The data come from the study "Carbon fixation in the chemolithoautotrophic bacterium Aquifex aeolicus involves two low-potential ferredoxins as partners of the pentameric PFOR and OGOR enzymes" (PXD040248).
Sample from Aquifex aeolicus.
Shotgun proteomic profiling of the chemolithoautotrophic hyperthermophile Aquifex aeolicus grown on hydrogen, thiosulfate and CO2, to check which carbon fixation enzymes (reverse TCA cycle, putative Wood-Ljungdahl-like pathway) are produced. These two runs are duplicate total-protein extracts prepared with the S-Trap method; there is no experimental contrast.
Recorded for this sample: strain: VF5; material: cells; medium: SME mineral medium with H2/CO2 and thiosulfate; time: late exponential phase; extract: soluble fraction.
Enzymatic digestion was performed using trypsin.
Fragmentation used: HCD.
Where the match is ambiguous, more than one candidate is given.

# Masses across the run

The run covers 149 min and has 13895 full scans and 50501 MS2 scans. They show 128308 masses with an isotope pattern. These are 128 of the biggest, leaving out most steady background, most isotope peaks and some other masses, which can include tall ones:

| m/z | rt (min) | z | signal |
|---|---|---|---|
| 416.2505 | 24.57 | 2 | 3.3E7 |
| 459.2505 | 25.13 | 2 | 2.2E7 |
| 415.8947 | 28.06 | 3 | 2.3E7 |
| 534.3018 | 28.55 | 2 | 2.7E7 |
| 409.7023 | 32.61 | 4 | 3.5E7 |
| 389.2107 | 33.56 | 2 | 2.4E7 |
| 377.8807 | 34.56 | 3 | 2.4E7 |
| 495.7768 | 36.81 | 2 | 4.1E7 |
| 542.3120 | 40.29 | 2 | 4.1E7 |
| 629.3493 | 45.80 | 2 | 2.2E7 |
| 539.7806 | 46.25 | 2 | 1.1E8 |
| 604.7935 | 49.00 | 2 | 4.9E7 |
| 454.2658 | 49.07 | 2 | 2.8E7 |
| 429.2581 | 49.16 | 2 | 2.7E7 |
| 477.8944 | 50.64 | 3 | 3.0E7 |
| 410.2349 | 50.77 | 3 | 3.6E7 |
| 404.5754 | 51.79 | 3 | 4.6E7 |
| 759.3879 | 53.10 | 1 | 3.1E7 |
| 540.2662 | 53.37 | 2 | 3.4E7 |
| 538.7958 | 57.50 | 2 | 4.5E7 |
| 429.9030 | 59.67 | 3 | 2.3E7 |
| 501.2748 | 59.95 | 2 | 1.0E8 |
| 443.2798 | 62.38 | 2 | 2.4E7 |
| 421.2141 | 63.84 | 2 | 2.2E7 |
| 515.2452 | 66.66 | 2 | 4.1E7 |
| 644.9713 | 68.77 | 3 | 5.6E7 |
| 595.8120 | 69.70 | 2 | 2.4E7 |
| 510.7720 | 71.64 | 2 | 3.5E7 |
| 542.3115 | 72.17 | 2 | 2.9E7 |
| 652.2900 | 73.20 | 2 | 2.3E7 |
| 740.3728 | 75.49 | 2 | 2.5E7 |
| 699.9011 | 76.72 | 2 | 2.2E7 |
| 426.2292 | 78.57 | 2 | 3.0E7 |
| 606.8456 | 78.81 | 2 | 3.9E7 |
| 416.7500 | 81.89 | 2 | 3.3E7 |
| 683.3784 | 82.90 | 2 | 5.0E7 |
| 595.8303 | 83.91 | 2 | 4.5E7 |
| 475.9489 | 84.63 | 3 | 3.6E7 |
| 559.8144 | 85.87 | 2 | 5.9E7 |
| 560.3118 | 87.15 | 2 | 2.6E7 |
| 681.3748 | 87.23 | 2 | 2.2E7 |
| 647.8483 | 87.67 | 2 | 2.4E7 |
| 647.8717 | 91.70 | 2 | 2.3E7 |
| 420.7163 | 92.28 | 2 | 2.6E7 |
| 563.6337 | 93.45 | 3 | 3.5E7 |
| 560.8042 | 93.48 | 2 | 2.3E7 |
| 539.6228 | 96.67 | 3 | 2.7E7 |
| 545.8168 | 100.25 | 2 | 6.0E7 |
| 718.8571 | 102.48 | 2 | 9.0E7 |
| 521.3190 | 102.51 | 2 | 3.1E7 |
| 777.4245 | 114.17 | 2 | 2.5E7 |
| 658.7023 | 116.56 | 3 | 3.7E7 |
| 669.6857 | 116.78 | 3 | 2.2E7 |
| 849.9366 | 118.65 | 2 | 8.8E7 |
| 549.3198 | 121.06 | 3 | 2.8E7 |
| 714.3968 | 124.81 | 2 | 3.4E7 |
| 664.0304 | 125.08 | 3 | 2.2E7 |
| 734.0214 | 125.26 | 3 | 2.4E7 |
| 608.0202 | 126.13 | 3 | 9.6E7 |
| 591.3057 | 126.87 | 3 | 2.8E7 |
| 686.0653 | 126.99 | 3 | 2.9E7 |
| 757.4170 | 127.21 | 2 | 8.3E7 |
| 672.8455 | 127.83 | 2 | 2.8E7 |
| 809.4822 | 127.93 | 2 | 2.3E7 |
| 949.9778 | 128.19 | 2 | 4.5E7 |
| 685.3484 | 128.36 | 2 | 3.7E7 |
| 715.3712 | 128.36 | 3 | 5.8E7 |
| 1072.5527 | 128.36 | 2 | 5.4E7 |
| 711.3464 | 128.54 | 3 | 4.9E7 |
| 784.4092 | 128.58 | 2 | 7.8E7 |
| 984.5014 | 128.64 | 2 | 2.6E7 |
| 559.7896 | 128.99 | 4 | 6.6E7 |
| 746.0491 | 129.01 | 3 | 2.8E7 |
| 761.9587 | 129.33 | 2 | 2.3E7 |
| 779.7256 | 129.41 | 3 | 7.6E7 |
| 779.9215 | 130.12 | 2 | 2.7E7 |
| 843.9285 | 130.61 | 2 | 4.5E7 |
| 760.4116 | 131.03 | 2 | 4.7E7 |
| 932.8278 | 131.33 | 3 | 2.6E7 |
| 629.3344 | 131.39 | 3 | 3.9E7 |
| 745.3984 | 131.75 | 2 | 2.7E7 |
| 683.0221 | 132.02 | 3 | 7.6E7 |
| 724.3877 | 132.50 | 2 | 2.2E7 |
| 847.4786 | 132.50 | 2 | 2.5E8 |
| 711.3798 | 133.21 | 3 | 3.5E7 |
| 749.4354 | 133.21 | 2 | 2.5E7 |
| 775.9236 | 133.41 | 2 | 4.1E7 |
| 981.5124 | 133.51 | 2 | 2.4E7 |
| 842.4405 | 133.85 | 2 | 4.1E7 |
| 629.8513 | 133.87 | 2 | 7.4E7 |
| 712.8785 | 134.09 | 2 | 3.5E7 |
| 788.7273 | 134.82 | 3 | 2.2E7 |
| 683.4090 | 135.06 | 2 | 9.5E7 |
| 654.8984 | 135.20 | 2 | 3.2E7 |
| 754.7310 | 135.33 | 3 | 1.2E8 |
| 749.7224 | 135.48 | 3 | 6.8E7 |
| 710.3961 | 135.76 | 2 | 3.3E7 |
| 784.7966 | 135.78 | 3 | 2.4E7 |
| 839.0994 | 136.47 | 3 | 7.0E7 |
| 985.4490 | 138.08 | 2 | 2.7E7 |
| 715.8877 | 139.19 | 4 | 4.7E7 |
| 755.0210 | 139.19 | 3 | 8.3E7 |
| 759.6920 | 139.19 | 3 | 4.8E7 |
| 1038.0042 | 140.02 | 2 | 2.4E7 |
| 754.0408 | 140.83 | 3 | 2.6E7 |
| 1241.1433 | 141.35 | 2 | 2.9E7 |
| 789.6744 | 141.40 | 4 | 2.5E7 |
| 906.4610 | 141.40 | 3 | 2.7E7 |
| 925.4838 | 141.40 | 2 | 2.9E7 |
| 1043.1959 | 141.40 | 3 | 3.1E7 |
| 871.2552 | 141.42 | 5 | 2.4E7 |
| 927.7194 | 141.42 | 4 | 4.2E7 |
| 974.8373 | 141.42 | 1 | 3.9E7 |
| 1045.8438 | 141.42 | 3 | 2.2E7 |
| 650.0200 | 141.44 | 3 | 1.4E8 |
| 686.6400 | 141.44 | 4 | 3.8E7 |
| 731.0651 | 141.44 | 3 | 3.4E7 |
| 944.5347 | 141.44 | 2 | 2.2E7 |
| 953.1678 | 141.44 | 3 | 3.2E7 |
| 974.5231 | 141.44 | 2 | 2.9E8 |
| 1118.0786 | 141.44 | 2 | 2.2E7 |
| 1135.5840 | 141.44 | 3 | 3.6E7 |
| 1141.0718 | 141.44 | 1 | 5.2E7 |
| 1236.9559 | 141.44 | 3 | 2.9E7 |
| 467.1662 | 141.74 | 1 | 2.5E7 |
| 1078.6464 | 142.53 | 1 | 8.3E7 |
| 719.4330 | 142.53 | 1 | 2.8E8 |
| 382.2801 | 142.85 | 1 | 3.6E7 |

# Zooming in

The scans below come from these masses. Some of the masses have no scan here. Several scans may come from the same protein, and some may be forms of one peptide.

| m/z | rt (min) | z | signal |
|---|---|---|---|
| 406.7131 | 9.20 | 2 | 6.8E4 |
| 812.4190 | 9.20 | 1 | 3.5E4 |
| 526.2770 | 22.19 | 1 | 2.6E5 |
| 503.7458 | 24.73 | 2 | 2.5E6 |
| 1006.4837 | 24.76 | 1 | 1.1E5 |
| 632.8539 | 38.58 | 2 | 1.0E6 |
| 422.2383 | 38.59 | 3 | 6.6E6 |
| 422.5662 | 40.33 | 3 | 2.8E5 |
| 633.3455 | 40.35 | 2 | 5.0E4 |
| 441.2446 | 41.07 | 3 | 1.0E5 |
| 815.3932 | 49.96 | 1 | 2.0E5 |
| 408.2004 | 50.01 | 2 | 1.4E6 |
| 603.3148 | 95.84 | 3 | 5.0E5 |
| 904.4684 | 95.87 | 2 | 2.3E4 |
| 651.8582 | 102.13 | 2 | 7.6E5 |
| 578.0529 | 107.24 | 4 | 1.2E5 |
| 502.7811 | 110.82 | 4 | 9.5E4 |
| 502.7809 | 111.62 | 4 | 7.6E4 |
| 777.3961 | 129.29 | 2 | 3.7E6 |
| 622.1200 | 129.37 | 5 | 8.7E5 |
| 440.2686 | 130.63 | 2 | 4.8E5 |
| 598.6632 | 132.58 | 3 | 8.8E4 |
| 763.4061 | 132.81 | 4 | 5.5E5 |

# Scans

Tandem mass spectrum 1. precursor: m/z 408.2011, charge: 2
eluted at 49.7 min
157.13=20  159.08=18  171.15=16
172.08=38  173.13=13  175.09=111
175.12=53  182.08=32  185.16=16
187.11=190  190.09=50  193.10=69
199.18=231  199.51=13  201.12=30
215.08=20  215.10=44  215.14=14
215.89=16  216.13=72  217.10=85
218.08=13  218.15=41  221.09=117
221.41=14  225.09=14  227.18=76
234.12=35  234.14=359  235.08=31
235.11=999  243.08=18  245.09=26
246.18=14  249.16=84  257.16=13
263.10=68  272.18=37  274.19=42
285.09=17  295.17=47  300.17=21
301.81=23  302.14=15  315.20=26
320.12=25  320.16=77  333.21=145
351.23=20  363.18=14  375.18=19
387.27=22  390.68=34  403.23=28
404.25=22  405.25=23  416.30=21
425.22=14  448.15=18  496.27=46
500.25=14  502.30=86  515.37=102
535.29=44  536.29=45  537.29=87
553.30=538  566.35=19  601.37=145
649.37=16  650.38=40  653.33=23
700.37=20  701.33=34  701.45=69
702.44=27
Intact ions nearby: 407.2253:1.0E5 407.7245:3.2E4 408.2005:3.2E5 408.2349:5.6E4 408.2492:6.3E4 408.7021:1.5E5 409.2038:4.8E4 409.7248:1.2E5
Sequence: DFGYVSK, probability 0.99
Peak assignments: 234.14 = y2, 333.21 = y3, 496.27 = y4, 553.30 = y5, 700.37 = y6, 263.10 = b2, 320.12 = b3, 216.13 = y2-H2O, 315.20 = y3-H2O, 535.29 = y5-H2O, 245.09 = b2-H2O, 235.11 = a2, 187.11 = int VS, 193.10 = int GY-CO, 221.09 = int GY, 320.16 = int GYV

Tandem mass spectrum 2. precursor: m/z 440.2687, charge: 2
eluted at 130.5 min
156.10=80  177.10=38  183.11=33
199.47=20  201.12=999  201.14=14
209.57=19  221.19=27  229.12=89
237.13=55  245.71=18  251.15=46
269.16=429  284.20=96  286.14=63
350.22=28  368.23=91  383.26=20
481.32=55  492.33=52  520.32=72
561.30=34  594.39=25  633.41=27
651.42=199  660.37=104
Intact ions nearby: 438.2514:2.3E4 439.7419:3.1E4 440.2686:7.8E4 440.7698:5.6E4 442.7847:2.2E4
Sequence: DIGLIVHL, probability 0.99
Peak assignments: 269.16 = y2, 368.23 = y3, 481.32 = y4, 651.42 = y6, 229.12 = b2, 286.14 = b3, 251.15 = y2-H2O, 350.22 = y3-H2O, 201.12 = a2, 237.13 = int VH, 284.20 = int IGL, 383.26 = int GLIV

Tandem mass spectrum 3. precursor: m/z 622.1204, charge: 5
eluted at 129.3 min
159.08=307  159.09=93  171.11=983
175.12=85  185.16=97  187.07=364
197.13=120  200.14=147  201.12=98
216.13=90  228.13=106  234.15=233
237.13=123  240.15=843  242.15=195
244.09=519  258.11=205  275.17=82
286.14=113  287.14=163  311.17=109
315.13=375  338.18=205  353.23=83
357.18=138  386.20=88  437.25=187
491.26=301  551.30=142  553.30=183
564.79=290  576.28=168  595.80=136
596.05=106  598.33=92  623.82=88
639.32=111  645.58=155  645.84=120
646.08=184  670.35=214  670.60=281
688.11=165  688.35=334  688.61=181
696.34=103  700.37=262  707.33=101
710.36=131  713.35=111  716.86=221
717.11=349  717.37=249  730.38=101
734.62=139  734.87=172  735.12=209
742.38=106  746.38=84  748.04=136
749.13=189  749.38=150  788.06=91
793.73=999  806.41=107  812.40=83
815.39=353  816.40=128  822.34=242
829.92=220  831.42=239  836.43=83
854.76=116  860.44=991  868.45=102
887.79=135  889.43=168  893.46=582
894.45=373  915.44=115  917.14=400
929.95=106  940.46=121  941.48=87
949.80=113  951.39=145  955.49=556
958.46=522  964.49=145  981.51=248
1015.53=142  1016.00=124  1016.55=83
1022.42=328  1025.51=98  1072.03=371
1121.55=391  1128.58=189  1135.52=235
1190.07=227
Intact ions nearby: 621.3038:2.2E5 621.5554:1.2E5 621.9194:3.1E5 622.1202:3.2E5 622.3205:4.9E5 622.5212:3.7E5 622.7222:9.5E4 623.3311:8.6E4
Sequence: LGADAVSIHVNIGAEGEREMLKDFGYVSK at M+1, probability 0.99
Peak assignments: 234.15 = y2, 553.30 = y5, 700.37 = y6, 815.39 = y7, 829.92 = y14++, 894.45 = y15++, 929.95 = y16++, 958.46 = y17++, 639.32 = y17+++, 1072.03 = y19++, 1121.55 = y20++, 748.04 = y20+++, 793.73 = y21+++, 831.42 = y22+++, 860.44 = y23+++, 893.46 = y24+++, 917.14 = y25+++, 955.49 = y26+++, 171.11 = b2, 242.15 = b3, 357.18 = b4, 1025.51 = b20++, 216.13 = y2-H2O, 244.09 = int GAD, 258.11 = int ADA, 286.14 = int DAV, 315.13 = int GADA, 338.18 = int SIH, 437.25 = int VSIH

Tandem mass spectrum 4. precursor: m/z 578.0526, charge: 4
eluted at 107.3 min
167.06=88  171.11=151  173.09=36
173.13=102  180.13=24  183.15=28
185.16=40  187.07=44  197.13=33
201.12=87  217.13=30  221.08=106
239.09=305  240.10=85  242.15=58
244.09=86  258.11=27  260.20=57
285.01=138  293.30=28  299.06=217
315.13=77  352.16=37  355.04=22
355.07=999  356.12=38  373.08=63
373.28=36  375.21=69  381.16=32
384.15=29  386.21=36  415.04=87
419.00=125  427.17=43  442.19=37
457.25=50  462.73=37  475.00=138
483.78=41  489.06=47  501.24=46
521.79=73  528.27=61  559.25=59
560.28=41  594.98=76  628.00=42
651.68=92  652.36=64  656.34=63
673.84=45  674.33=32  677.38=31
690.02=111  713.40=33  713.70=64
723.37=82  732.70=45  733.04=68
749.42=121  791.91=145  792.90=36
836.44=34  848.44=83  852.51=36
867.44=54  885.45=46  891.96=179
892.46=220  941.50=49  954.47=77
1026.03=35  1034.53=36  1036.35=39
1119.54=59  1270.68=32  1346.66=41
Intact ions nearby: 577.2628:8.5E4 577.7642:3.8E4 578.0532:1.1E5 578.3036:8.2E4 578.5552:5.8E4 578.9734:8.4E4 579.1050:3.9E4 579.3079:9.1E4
Sequence: LGADAVSIHVNIGAEGEREMLK, probability 0.99
Peak assignments: 260.20 = y2, 1119.54 = y10, 560.28 = y10++, 1346.66 = y12, 673.84 = y12++, 723.37 = y13++, 791.91 = y14++, 528.27 = y14+++, 848.44 = y15++, 891.96 = y16++, 594.98 = y16+++, 941.50 = y17++, 628.00 = y17+++, 651.68 = y18+++, 1034.53 = y19++, 690.02 = y19+++, 713.70 = y20+++, 732.70 = y21+++, 171.11 = b2, 242.15 = b3, 1026.03 = y19-NH3++, 244.09 = int GAD, 258.11 = int ADA, 315.13 = int GADA, 892.46 = y16++ 13C

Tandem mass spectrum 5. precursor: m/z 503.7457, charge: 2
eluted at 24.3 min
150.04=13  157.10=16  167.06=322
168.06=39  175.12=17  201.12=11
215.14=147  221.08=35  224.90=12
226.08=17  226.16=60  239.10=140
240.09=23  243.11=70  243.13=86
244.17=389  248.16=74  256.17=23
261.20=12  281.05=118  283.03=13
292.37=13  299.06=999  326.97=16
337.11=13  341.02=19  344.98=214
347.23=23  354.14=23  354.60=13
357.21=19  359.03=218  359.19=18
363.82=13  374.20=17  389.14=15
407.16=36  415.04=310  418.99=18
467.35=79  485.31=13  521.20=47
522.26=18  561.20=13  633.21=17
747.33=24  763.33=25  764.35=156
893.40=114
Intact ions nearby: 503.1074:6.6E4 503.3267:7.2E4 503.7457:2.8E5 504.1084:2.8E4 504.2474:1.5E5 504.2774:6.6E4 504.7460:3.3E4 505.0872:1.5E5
Sequence: IENQYDPK, probability 0.99
Peak assignments: 244.17 = y2, 359.19 = y3, 522.26 = y4, 764.35 = y6, 893.40 = y7, 243.13 = b2, 763.33 = b6, 226.16 = y2-H2O, 747.33 = y6-NH3, 215.14 = a2, 407.16 = int QYD, 521.20 = int NQYD

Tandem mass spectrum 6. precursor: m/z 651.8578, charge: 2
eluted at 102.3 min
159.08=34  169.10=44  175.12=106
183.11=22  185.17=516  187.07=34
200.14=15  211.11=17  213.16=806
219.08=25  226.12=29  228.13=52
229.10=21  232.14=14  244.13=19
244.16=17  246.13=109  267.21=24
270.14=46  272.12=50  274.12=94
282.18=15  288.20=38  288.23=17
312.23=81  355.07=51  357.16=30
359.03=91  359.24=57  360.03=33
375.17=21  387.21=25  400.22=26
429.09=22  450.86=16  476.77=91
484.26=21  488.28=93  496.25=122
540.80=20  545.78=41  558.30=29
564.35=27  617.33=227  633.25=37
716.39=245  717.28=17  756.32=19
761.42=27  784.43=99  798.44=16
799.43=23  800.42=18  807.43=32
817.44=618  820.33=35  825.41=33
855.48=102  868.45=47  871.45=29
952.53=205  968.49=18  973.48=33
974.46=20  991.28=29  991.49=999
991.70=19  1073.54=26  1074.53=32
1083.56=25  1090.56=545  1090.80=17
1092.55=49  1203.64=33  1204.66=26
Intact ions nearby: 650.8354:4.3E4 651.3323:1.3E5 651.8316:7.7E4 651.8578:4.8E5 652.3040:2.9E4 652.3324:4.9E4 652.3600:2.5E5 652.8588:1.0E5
Sequence: VLVC(pam)TVEEAIR, probability 0.90
Peak assignments: 175.12 = y1, 288.20 = y2, 359.24 = y3, 488.28 = y4, 617.33 = y5, 716.39 = y6, 817.44 = y7, 991.49 = y8, 496.25 = y8++, 1090.56 = y9, 545.78 = y9++, 1203.64 = y10, 213.16 = b2, 312.23 = b3, 799.43 = y7-H2O, 800.42 = y7-NH3, 400.22 = y7-H2O++, 973.48 = y8-H2O, 974.46 = y8-NH3, 1073.54 = y9-NH3, 185.17 = a2, 246.13 = int VC(pam)-CO, 274.12 = int VC(pam), 357.16 = int VC(pam)T-H2O, 375.17 = int VC(pam)T, 387.21 = int LVC(pam), 1074.53 = y9-NH3 13C

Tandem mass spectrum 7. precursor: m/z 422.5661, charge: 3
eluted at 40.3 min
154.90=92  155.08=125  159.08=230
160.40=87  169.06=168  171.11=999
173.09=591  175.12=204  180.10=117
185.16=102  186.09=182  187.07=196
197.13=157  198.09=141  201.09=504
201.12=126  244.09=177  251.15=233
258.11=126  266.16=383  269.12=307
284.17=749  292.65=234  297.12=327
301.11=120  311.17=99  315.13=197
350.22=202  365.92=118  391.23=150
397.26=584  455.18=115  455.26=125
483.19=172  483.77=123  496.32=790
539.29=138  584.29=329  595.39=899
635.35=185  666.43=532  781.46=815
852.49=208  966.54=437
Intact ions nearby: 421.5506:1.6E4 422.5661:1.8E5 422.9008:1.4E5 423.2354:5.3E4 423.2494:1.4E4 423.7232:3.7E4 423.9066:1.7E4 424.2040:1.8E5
Sequence: VAEGGAN(deam)AVVLHK, probability 0.99
Peak assignments: 284.17 = y2, 397.26 = y3, 496.32 = y4, 595.39 = y5, 666.43 = y6, 781.46 = y7, 391.23 = y7++, 852.49 = y8, 455.26 = y9++, 966.54 = y10, 483.77 = y10++, 171.11 = b2, 266.16 = y2-H2O, 539.29 = y11-H2O++, 159.08 = int EG-CO, 169.06 = int EG-H2O, 173.09 = int AE-CO, 186.09 = int GGA, 187.07 = int EG, 201.09 = int AE, 244.09 = int EGG, 251.15 = int LH, 258.11 = int AEG, 301.11 = int GGAN(deam), 315.13 = int AEGG, 350.22 = int VLH

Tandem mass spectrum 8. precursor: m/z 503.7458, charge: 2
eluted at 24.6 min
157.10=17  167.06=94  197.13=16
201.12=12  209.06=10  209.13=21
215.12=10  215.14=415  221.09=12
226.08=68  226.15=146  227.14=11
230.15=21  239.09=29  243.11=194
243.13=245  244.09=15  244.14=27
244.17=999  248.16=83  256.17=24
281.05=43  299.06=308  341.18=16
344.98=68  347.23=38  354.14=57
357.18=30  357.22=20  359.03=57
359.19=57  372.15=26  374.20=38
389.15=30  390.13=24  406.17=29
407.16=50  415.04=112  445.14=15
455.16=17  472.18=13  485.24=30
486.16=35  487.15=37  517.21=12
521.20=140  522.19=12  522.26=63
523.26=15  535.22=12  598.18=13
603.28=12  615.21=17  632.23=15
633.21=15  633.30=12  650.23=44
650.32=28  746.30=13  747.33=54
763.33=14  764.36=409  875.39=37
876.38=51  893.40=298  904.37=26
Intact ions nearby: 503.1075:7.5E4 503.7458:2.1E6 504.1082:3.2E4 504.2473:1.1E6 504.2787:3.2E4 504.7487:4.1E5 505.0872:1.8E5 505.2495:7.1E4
Same precursor as scan 5 and at about the same time. The peaks in common include that scan's b2, b6, y2, y3, y6 and y7.
Sequence: IENQYDPK, probability 0.99
Peak assignments: 244.17 = y2, 359.19 = y3, 764.36 = y6, 893.40 = y7, 243.13 = b2, 357.18 = b3, 485.24 = b4, 763.33 = b6, 226.15 = y2-H2O, 227.14 = y2-NH3, 341.18 = y3-H2O, 747.33 = y6-NH3, 875.39 = y7-H2O, 876.38 = y7-NH3, 746.30 = b6-NH3, 215.14 = a2, 226.08 = int EN-H2O, 243.11 = int NQ, 244.09 = int EN, 354.14 = int ENQ-H2O, 372.15 = int ENQ, 406.17 = int NQY, 407.16 = int QYD, 521.20 = int NQYD, 535.22 = int ENQY

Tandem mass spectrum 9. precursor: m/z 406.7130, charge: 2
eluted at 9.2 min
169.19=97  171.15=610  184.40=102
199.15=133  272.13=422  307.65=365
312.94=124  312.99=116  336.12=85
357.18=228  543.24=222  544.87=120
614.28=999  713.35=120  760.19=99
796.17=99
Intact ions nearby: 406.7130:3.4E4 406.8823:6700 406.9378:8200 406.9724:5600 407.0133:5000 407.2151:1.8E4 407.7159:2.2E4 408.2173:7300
Sequence: VVAHC(cam)AR, probability 0.98
Peak assignments: 543.24 = y4, 272.13 = y4++, 614.28 = y5, 307.65 = y5++, 713.35 = y6, 357.18 = y6++, 199.15 = b2, 171.15 = a2

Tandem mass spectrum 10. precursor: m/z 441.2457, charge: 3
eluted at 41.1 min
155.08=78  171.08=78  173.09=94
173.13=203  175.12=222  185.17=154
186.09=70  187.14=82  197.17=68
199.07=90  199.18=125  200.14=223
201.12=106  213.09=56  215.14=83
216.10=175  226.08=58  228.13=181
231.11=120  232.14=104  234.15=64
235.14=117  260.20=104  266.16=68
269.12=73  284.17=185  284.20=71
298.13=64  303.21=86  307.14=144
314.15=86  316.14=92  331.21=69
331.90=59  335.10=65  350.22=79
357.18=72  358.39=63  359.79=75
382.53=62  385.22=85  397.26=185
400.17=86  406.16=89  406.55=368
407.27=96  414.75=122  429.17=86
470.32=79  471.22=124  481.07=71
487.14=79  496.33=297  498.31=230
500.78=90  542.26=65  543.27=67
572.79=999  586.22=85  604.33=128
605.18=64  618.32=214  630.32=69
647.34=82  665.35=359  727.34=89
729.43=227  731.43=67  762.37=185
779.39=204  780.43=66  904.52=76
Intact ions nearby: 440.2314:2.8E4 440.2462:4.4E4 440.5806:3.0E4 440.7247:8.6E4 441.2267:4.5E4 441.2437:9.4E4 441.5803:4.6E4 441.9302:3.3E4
Compared with scan 7, the neutral mass is about 56.04 Da heavier. The peaks in common include scan 7's y2, y3 and y4.
Sequence: (cam)-VAEGGANAVVLHK, probability 0.70
Peak assignments: 284.17 = y2, 397.26 = y3, 496.33 = y4, 228.13 = b2, 357.18 = b3, 471.22 = b5, 542.26 = b6, 727.34 = b8, 266.16 = y2-H2O, 200.14 = a2

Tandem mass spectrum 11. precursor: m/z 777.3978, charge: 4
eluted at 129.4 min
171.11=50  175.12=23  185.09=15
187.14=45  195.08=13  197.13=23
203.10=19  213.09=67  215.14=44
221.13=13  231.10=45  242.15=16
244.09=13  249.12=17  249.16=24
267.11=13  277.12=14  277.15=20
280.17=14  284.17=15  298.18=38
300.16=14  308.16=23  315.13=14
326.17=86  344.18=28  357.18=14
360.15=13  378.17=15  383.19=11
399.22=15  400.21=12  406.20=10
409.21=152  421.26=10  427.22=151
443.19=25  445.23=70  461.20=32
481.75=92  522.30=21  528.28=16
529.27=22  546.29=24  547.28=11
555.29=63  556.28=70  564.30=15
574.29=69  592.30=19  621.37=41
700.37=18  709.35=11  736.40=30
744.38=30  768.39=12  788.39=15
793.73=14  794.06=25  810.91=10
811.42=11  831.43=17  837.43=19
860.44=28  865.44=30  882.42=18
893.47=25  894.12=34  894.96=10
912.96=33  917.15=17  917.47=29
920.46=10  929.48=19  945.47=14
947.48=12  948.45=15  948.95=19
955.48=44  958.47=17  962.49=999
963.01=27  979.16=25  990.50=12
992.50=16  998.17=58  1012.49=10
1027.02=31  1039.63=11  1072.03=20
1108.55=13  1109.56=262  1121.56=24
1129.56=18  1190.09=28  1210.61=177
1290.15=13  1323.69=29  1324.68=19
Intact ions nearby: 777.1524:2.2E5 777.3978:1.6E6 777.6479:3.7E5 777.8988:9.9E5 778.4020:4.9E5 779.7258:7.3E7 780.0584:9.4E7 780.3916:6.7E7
Sequence: LGADAVSIHVNIGAEGEREMLKDFGYVSK at M+1, probability 0.90
Peak assignments: 277.15 = y5++, 700.37 = y6, 958.47 = y17++, 1072.03 = y19++, 1121.56 = y20++, 1190.09 = y21++, 793.73 = y21+++, 831.43 = y22+++, 1290.15 = y23++, 860.44 = y23+++, 893.47 = y24+++, 917.15 = y25+++, 955.48 = y26+++, 979.16 = y27+++, 998.17 = y28+++, 171.11 = b2, 242.15 = b3, 357.18 = b4, 744.38 = b16-NH3++, 794.06 = y21+++ 13C

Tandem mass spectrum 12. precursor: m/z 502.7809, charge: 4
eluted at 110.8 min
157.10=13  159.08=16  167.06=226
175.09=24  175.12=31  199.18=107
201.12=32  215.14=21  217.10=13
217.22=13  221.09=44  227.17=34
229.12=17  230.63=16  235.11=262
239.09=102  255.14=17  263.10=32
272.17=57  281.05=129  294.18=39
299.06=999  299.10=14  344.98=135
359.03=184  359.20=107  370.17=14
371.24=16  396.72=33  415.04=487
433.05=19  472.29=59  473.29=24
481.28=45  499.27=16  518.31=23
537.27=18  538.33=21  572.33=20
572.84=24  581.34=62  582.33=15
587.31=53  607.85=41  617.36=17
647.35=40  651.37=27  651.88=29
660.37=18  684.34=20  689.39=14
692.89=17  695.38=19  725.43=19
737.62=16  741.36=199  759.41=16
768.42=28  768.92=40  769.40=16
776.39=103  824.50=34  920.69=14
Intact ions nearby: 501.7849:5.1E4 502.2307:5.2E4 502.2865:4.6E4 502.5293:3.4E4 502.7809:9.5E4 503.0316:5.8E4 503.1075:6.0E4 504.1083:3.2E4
Sequence: GRDIGLIVHLSASTDLSPR at M+1, probability 0.99
Peak assignments: 175.12 = y1, 272.17 = y2, 359.20 = y3, 472.29 = y4, 587.31 = y5, 725.43 = b7, 824.50 = b8, 481.28 = b9++, 581.34 = b11++, 660.37 = b13++, 768.42 = b15++, 255.14 = y2-NH3, 572.33 = b11-H2O++, 572.84 = b11-NH3++, 607.85 = b12-H2O++, 651.37 = b13-H2O++, 759.41 = b15-H2O++, 651.88 = b13-H2O++ 13C, 768.92 = b15++ 13C

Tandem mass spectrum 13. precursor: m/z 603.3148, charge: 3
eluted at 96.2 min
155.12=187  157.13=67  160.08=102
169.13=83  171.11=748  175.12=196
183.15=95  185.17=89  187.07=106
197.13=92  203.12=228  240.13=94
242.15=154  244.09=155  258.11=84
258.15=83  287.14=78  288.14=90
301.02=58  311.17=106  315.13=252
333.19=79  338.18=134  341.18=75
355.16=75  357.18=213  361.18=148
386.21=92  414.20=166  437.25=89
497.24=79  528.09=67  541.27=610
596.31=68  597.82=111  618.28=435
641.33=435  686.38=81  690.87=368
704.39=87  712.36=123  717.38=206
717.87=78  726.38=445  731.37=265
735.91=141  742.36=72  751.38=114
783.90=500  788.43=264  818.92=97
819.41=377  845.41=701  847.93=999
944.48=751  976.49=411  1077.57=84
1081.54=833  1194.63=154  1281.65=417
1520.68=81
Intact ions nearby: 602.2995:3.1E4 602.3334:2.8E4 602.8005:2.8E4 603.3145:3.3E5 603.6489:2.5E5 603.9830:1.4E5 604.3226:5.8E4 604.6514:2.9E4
Relative to scan 4, the neutral mass is about 501.26 Da lighter. The peaks in common include scan 4's b2 and b3. Shifted by that mass, divided by the ion's charge: scan 4's y10 to 618.28 (y6 here), y12 to 845.41 (y8 here), y14++ to 541.27 (y10++ here), y15++ to 597.82 (y11++ here), y16++ to 641.33 (y12++ here).
Sequence: LGADAVSIHVNIGAEGER, probability 0.99
Peak assignments: 175.12 = y1, 361.18 = y3, 618.28 = y6, 731.37 = y7, 845.41 = y8, 944.48 = y9, 1081.54 = y10, 541.27 = y10++, 1194.63 = y11, 597.82 = y11++, 1281.65 = y12, 641.33 = y12++, 690.87 = y13++, 726.38 = y14++, 783.90 = y15++, 819.41 = y16++, 847.93 = y17++, 171.11 = b2, 242.15 = b3, 357.18 = b4, 1077.57 = b11, 287.14 = y2-NH3, 717.38 = y14-H2O++, 717.87 = y14-NH3++, 596.31 = b7-H2O, 187.07 = int AD, 240.13 = int AVS-H2O, 244.09 = int GAD, 258.11 = int ADA, 258.15 = int AVS, 315.13 = int GADA, 338.18 = int SIH, 437.25 = int VSIH

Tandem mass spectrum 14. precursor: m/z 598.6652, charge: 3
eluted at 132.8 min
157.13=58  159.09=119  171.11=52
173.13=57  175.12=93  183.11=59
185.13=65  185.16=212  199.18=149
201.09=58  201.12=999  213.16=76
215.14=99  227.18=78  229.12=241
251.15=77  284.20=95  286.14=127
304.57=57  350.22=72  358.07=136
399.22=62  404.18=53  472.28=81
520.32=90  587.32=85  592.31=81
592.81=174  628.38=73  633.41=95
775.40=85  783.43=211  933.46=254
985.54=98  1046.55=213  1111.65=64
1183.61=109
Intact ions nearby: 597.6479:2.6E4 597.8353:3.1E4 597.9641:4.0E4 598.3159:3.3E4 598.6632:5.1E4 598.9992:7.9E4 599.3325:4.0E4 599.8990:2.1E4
Relative to scan 2, the neutral mass is about 914.45 Da heavier. The peaks in common include that scan's b2 and b3. Moved by the same mass: that scan's y2 to 1183.61 (y11 here).
Sequence: DIGLIVHLSASTDLSPR, probability 0.99
Peak assignments: 175.12 = y1, 472.28 = y4, 587.32 = y5, 775.40 = y7, 933.46 = y9, 1046.55 = y10, 1183.61 = y11, 592.31 = y11++, 783.43 = y15++, 229.12 = b2, 286.14 = b3, 399.22 = b4, 201.12 = a2, 171.11 = int IG, 185.16 = int IV-CO, 199.18 = int LI-CO, 213.16 = int IV, 227.18 = int LI, 251.15 = int HL, 284.20 = int IGL, 350.22 = int IVH

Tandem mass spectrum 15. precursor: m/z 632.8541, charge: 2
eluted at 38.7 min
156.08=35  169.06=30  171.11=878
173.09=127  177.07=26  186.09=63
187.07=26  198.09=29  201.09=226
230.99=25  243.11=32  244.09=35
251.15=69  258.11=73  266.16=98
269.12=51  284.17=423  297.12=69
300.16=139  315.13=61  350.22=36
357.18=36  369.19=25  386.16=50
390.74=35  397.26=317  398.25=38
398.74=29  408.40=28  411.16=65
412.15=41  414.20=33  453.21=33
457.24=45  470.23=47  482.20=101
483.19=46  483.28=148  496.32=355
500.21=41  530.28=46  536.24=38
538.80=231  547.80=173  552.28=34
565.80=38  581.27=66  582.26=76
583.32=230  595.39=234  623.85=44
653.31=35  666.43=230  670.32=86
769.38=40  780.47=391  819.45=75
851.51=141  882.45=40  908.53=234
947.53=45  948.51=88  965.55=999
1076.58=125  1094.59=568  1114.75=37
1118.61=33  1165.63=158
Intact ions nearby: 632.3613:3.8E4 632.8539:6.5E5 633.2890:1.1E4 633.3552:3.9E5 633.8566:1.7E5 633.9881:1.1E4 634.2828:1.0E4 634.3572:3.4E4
Against scan 7, this peptide measures about 0.98 Da lighter. Recurring here: scan 7's b2, y2, y3, y4, y5 and y6. Shifted by that mass, divided by the ion's charge: scan 7's y7 to 780.47, y7++ to 390.74, y8 to 851.51, y10 to 965.55, y10++ to 483.28.
Sequence: VAEGGANAVVLHK, probability 0.99
Peak assignments: 284.17 = y2, 397.26 = y3, 496.32 = y4, 595.39 = y5, 666.43 = y6, 780.47 = y7, 390.74 = y7++, 851.51 = y8, 908.53 = y9, 965.55 = y10, 483.28 = y10++, 1094.59 = y11, 547.80 = y11++, 1165.63 = y12, 583.32 = y12++, 171.11 = b2, 300.16 = b3, 357.18 = b4, 414.20 = b5, 670.32 = b8, 769.38 = b9, 266.16 = y2-H2O, 1076.58 = y11-H2O, 538.80 = y11-H2O++, 581.27 = b7-H2O, 582.26 = b7-NH3, 623.85 = p-H2O++, 169.06 = int EG-H2O, 173.09 = int AE-CO, 186.09 = int AN, 187.07 = int EG, 201.09 = int AE, 243.11 = int GAN, 244.09 = int EGG, 251.15 = int LH, 258.11 = int AEG, 315.13 = int AEGG, 350.22 = int VLH

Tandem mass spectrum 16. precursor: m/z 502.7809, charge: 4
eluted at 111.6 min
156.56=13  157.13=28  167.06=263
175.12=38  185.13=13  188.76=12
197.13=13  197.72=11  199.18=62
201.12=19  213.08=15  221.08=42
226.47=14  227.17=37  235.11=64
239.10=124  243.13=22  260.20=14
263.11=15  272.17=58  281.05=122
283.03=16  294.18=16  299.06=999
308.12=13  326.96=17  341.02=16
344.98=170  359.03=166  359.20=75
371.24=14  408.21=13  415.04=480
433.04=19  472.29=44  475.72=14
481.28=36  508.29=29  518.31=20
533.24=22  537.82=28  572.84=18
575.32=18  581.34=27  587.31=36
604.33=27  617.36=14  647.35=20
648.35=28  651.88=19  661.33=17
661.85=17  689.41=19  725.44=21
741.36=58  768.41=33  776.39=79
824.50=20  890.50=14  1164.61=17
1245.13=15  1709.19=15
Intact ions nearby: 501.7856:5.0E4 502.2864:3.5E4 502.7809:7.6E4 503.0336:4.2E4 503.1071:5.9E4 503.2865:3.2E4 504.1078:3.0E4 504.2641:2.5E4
Sequence: GRDIGLIVHLSASTDLSPR at M+1, probability 0.90
Peak assignments: 175.12 = y1, 272.17 = y2, 359.20 = y3, 472.29 = y4, 587.31 = y5, 824.50 = b8, 481.28 = b9++, 537.82 = b10++, 581.34 = b11++, 768.41 = b15++

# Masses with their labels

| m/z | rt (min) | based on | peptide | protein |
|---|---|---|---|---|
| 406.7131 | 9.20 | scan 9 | VVAHC(cam)AR | aroA' |
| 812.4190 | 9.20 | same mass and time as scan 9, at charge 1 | VVAHC(cam)AR | aroA' |
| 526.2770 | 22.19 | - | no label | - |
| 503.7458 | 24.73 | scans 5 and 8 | IENQYDPK | aroA' |
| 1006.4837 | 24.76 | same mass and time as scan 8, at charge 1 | IENQYDPK | aroA' |
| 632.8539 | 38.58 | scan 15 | VAEGGANAVVLHK | aroA' |
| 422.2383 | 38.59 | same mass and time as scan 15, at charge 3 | VAEGGANAVVLHK | aroA' |
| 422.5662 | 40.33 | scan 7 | VAEGGAN(deam)AVVLHK | aroA' |
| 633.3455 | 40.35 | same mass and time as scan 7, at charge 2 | VAEGGAN(deam)AVVLHK | aroA' |
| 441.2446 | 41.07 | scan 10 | (cam)-VAEGGANAVVLHK (uncertain) | aroA', if the peptide is right |
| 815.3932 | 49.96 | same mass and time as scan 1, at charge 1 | DFGYVSK | aroA' |
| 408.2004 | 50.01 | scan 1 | DFGYVSK | aroA' |
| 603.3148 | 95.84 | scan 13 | LGADAVSIHVNIGAEGER | aroA' |
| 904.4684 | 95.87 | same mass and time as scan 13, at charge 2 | LGADAVSIHVNIGAEGER | aroA' |
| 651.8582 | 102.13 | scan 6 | VLVC(pam)TVEEAIR | aroA' |
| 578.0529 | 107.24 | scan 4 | LGADAVSIHVNIGAEGEREMLK | aroA' |
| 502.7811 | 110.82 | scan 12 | GRDIGLIVHLSASTDLSPR at M+1 | aroA' |
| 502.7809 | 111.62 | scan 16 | GRDIGLIVHLSASTDLSPR at M+1 | aroA' |
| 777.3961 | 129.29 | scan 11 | LGADAVSIHVNIGAEGEREMLKDFGYVSK at M+1 | aroA' |
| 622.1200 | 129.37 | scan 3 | LGADAVSIHVNIGAEGEREMLKDFGYVSK at M+1 | aroA' |
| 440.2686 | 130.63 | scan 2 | DIGLIVHL | aroA' |
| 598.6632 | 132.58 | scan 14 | DIGLIVHLSASTDLSPR | aroA' |
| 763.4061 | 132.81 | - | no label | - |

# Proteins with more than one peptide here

- Scans 1, 2, 3, 4, 5, 6, 7, 8, 9, 11, 12, 13, 14, 15 and 16: 11 peptides of 2-amino-3,7-dideoxy-D-threo-hept-6-ulosonate synthase (aroA', O67506). These scans cover residues 47-59, 70-88, 93-132 and 152-166 of its 264 residues. Scan 10 may belong here too.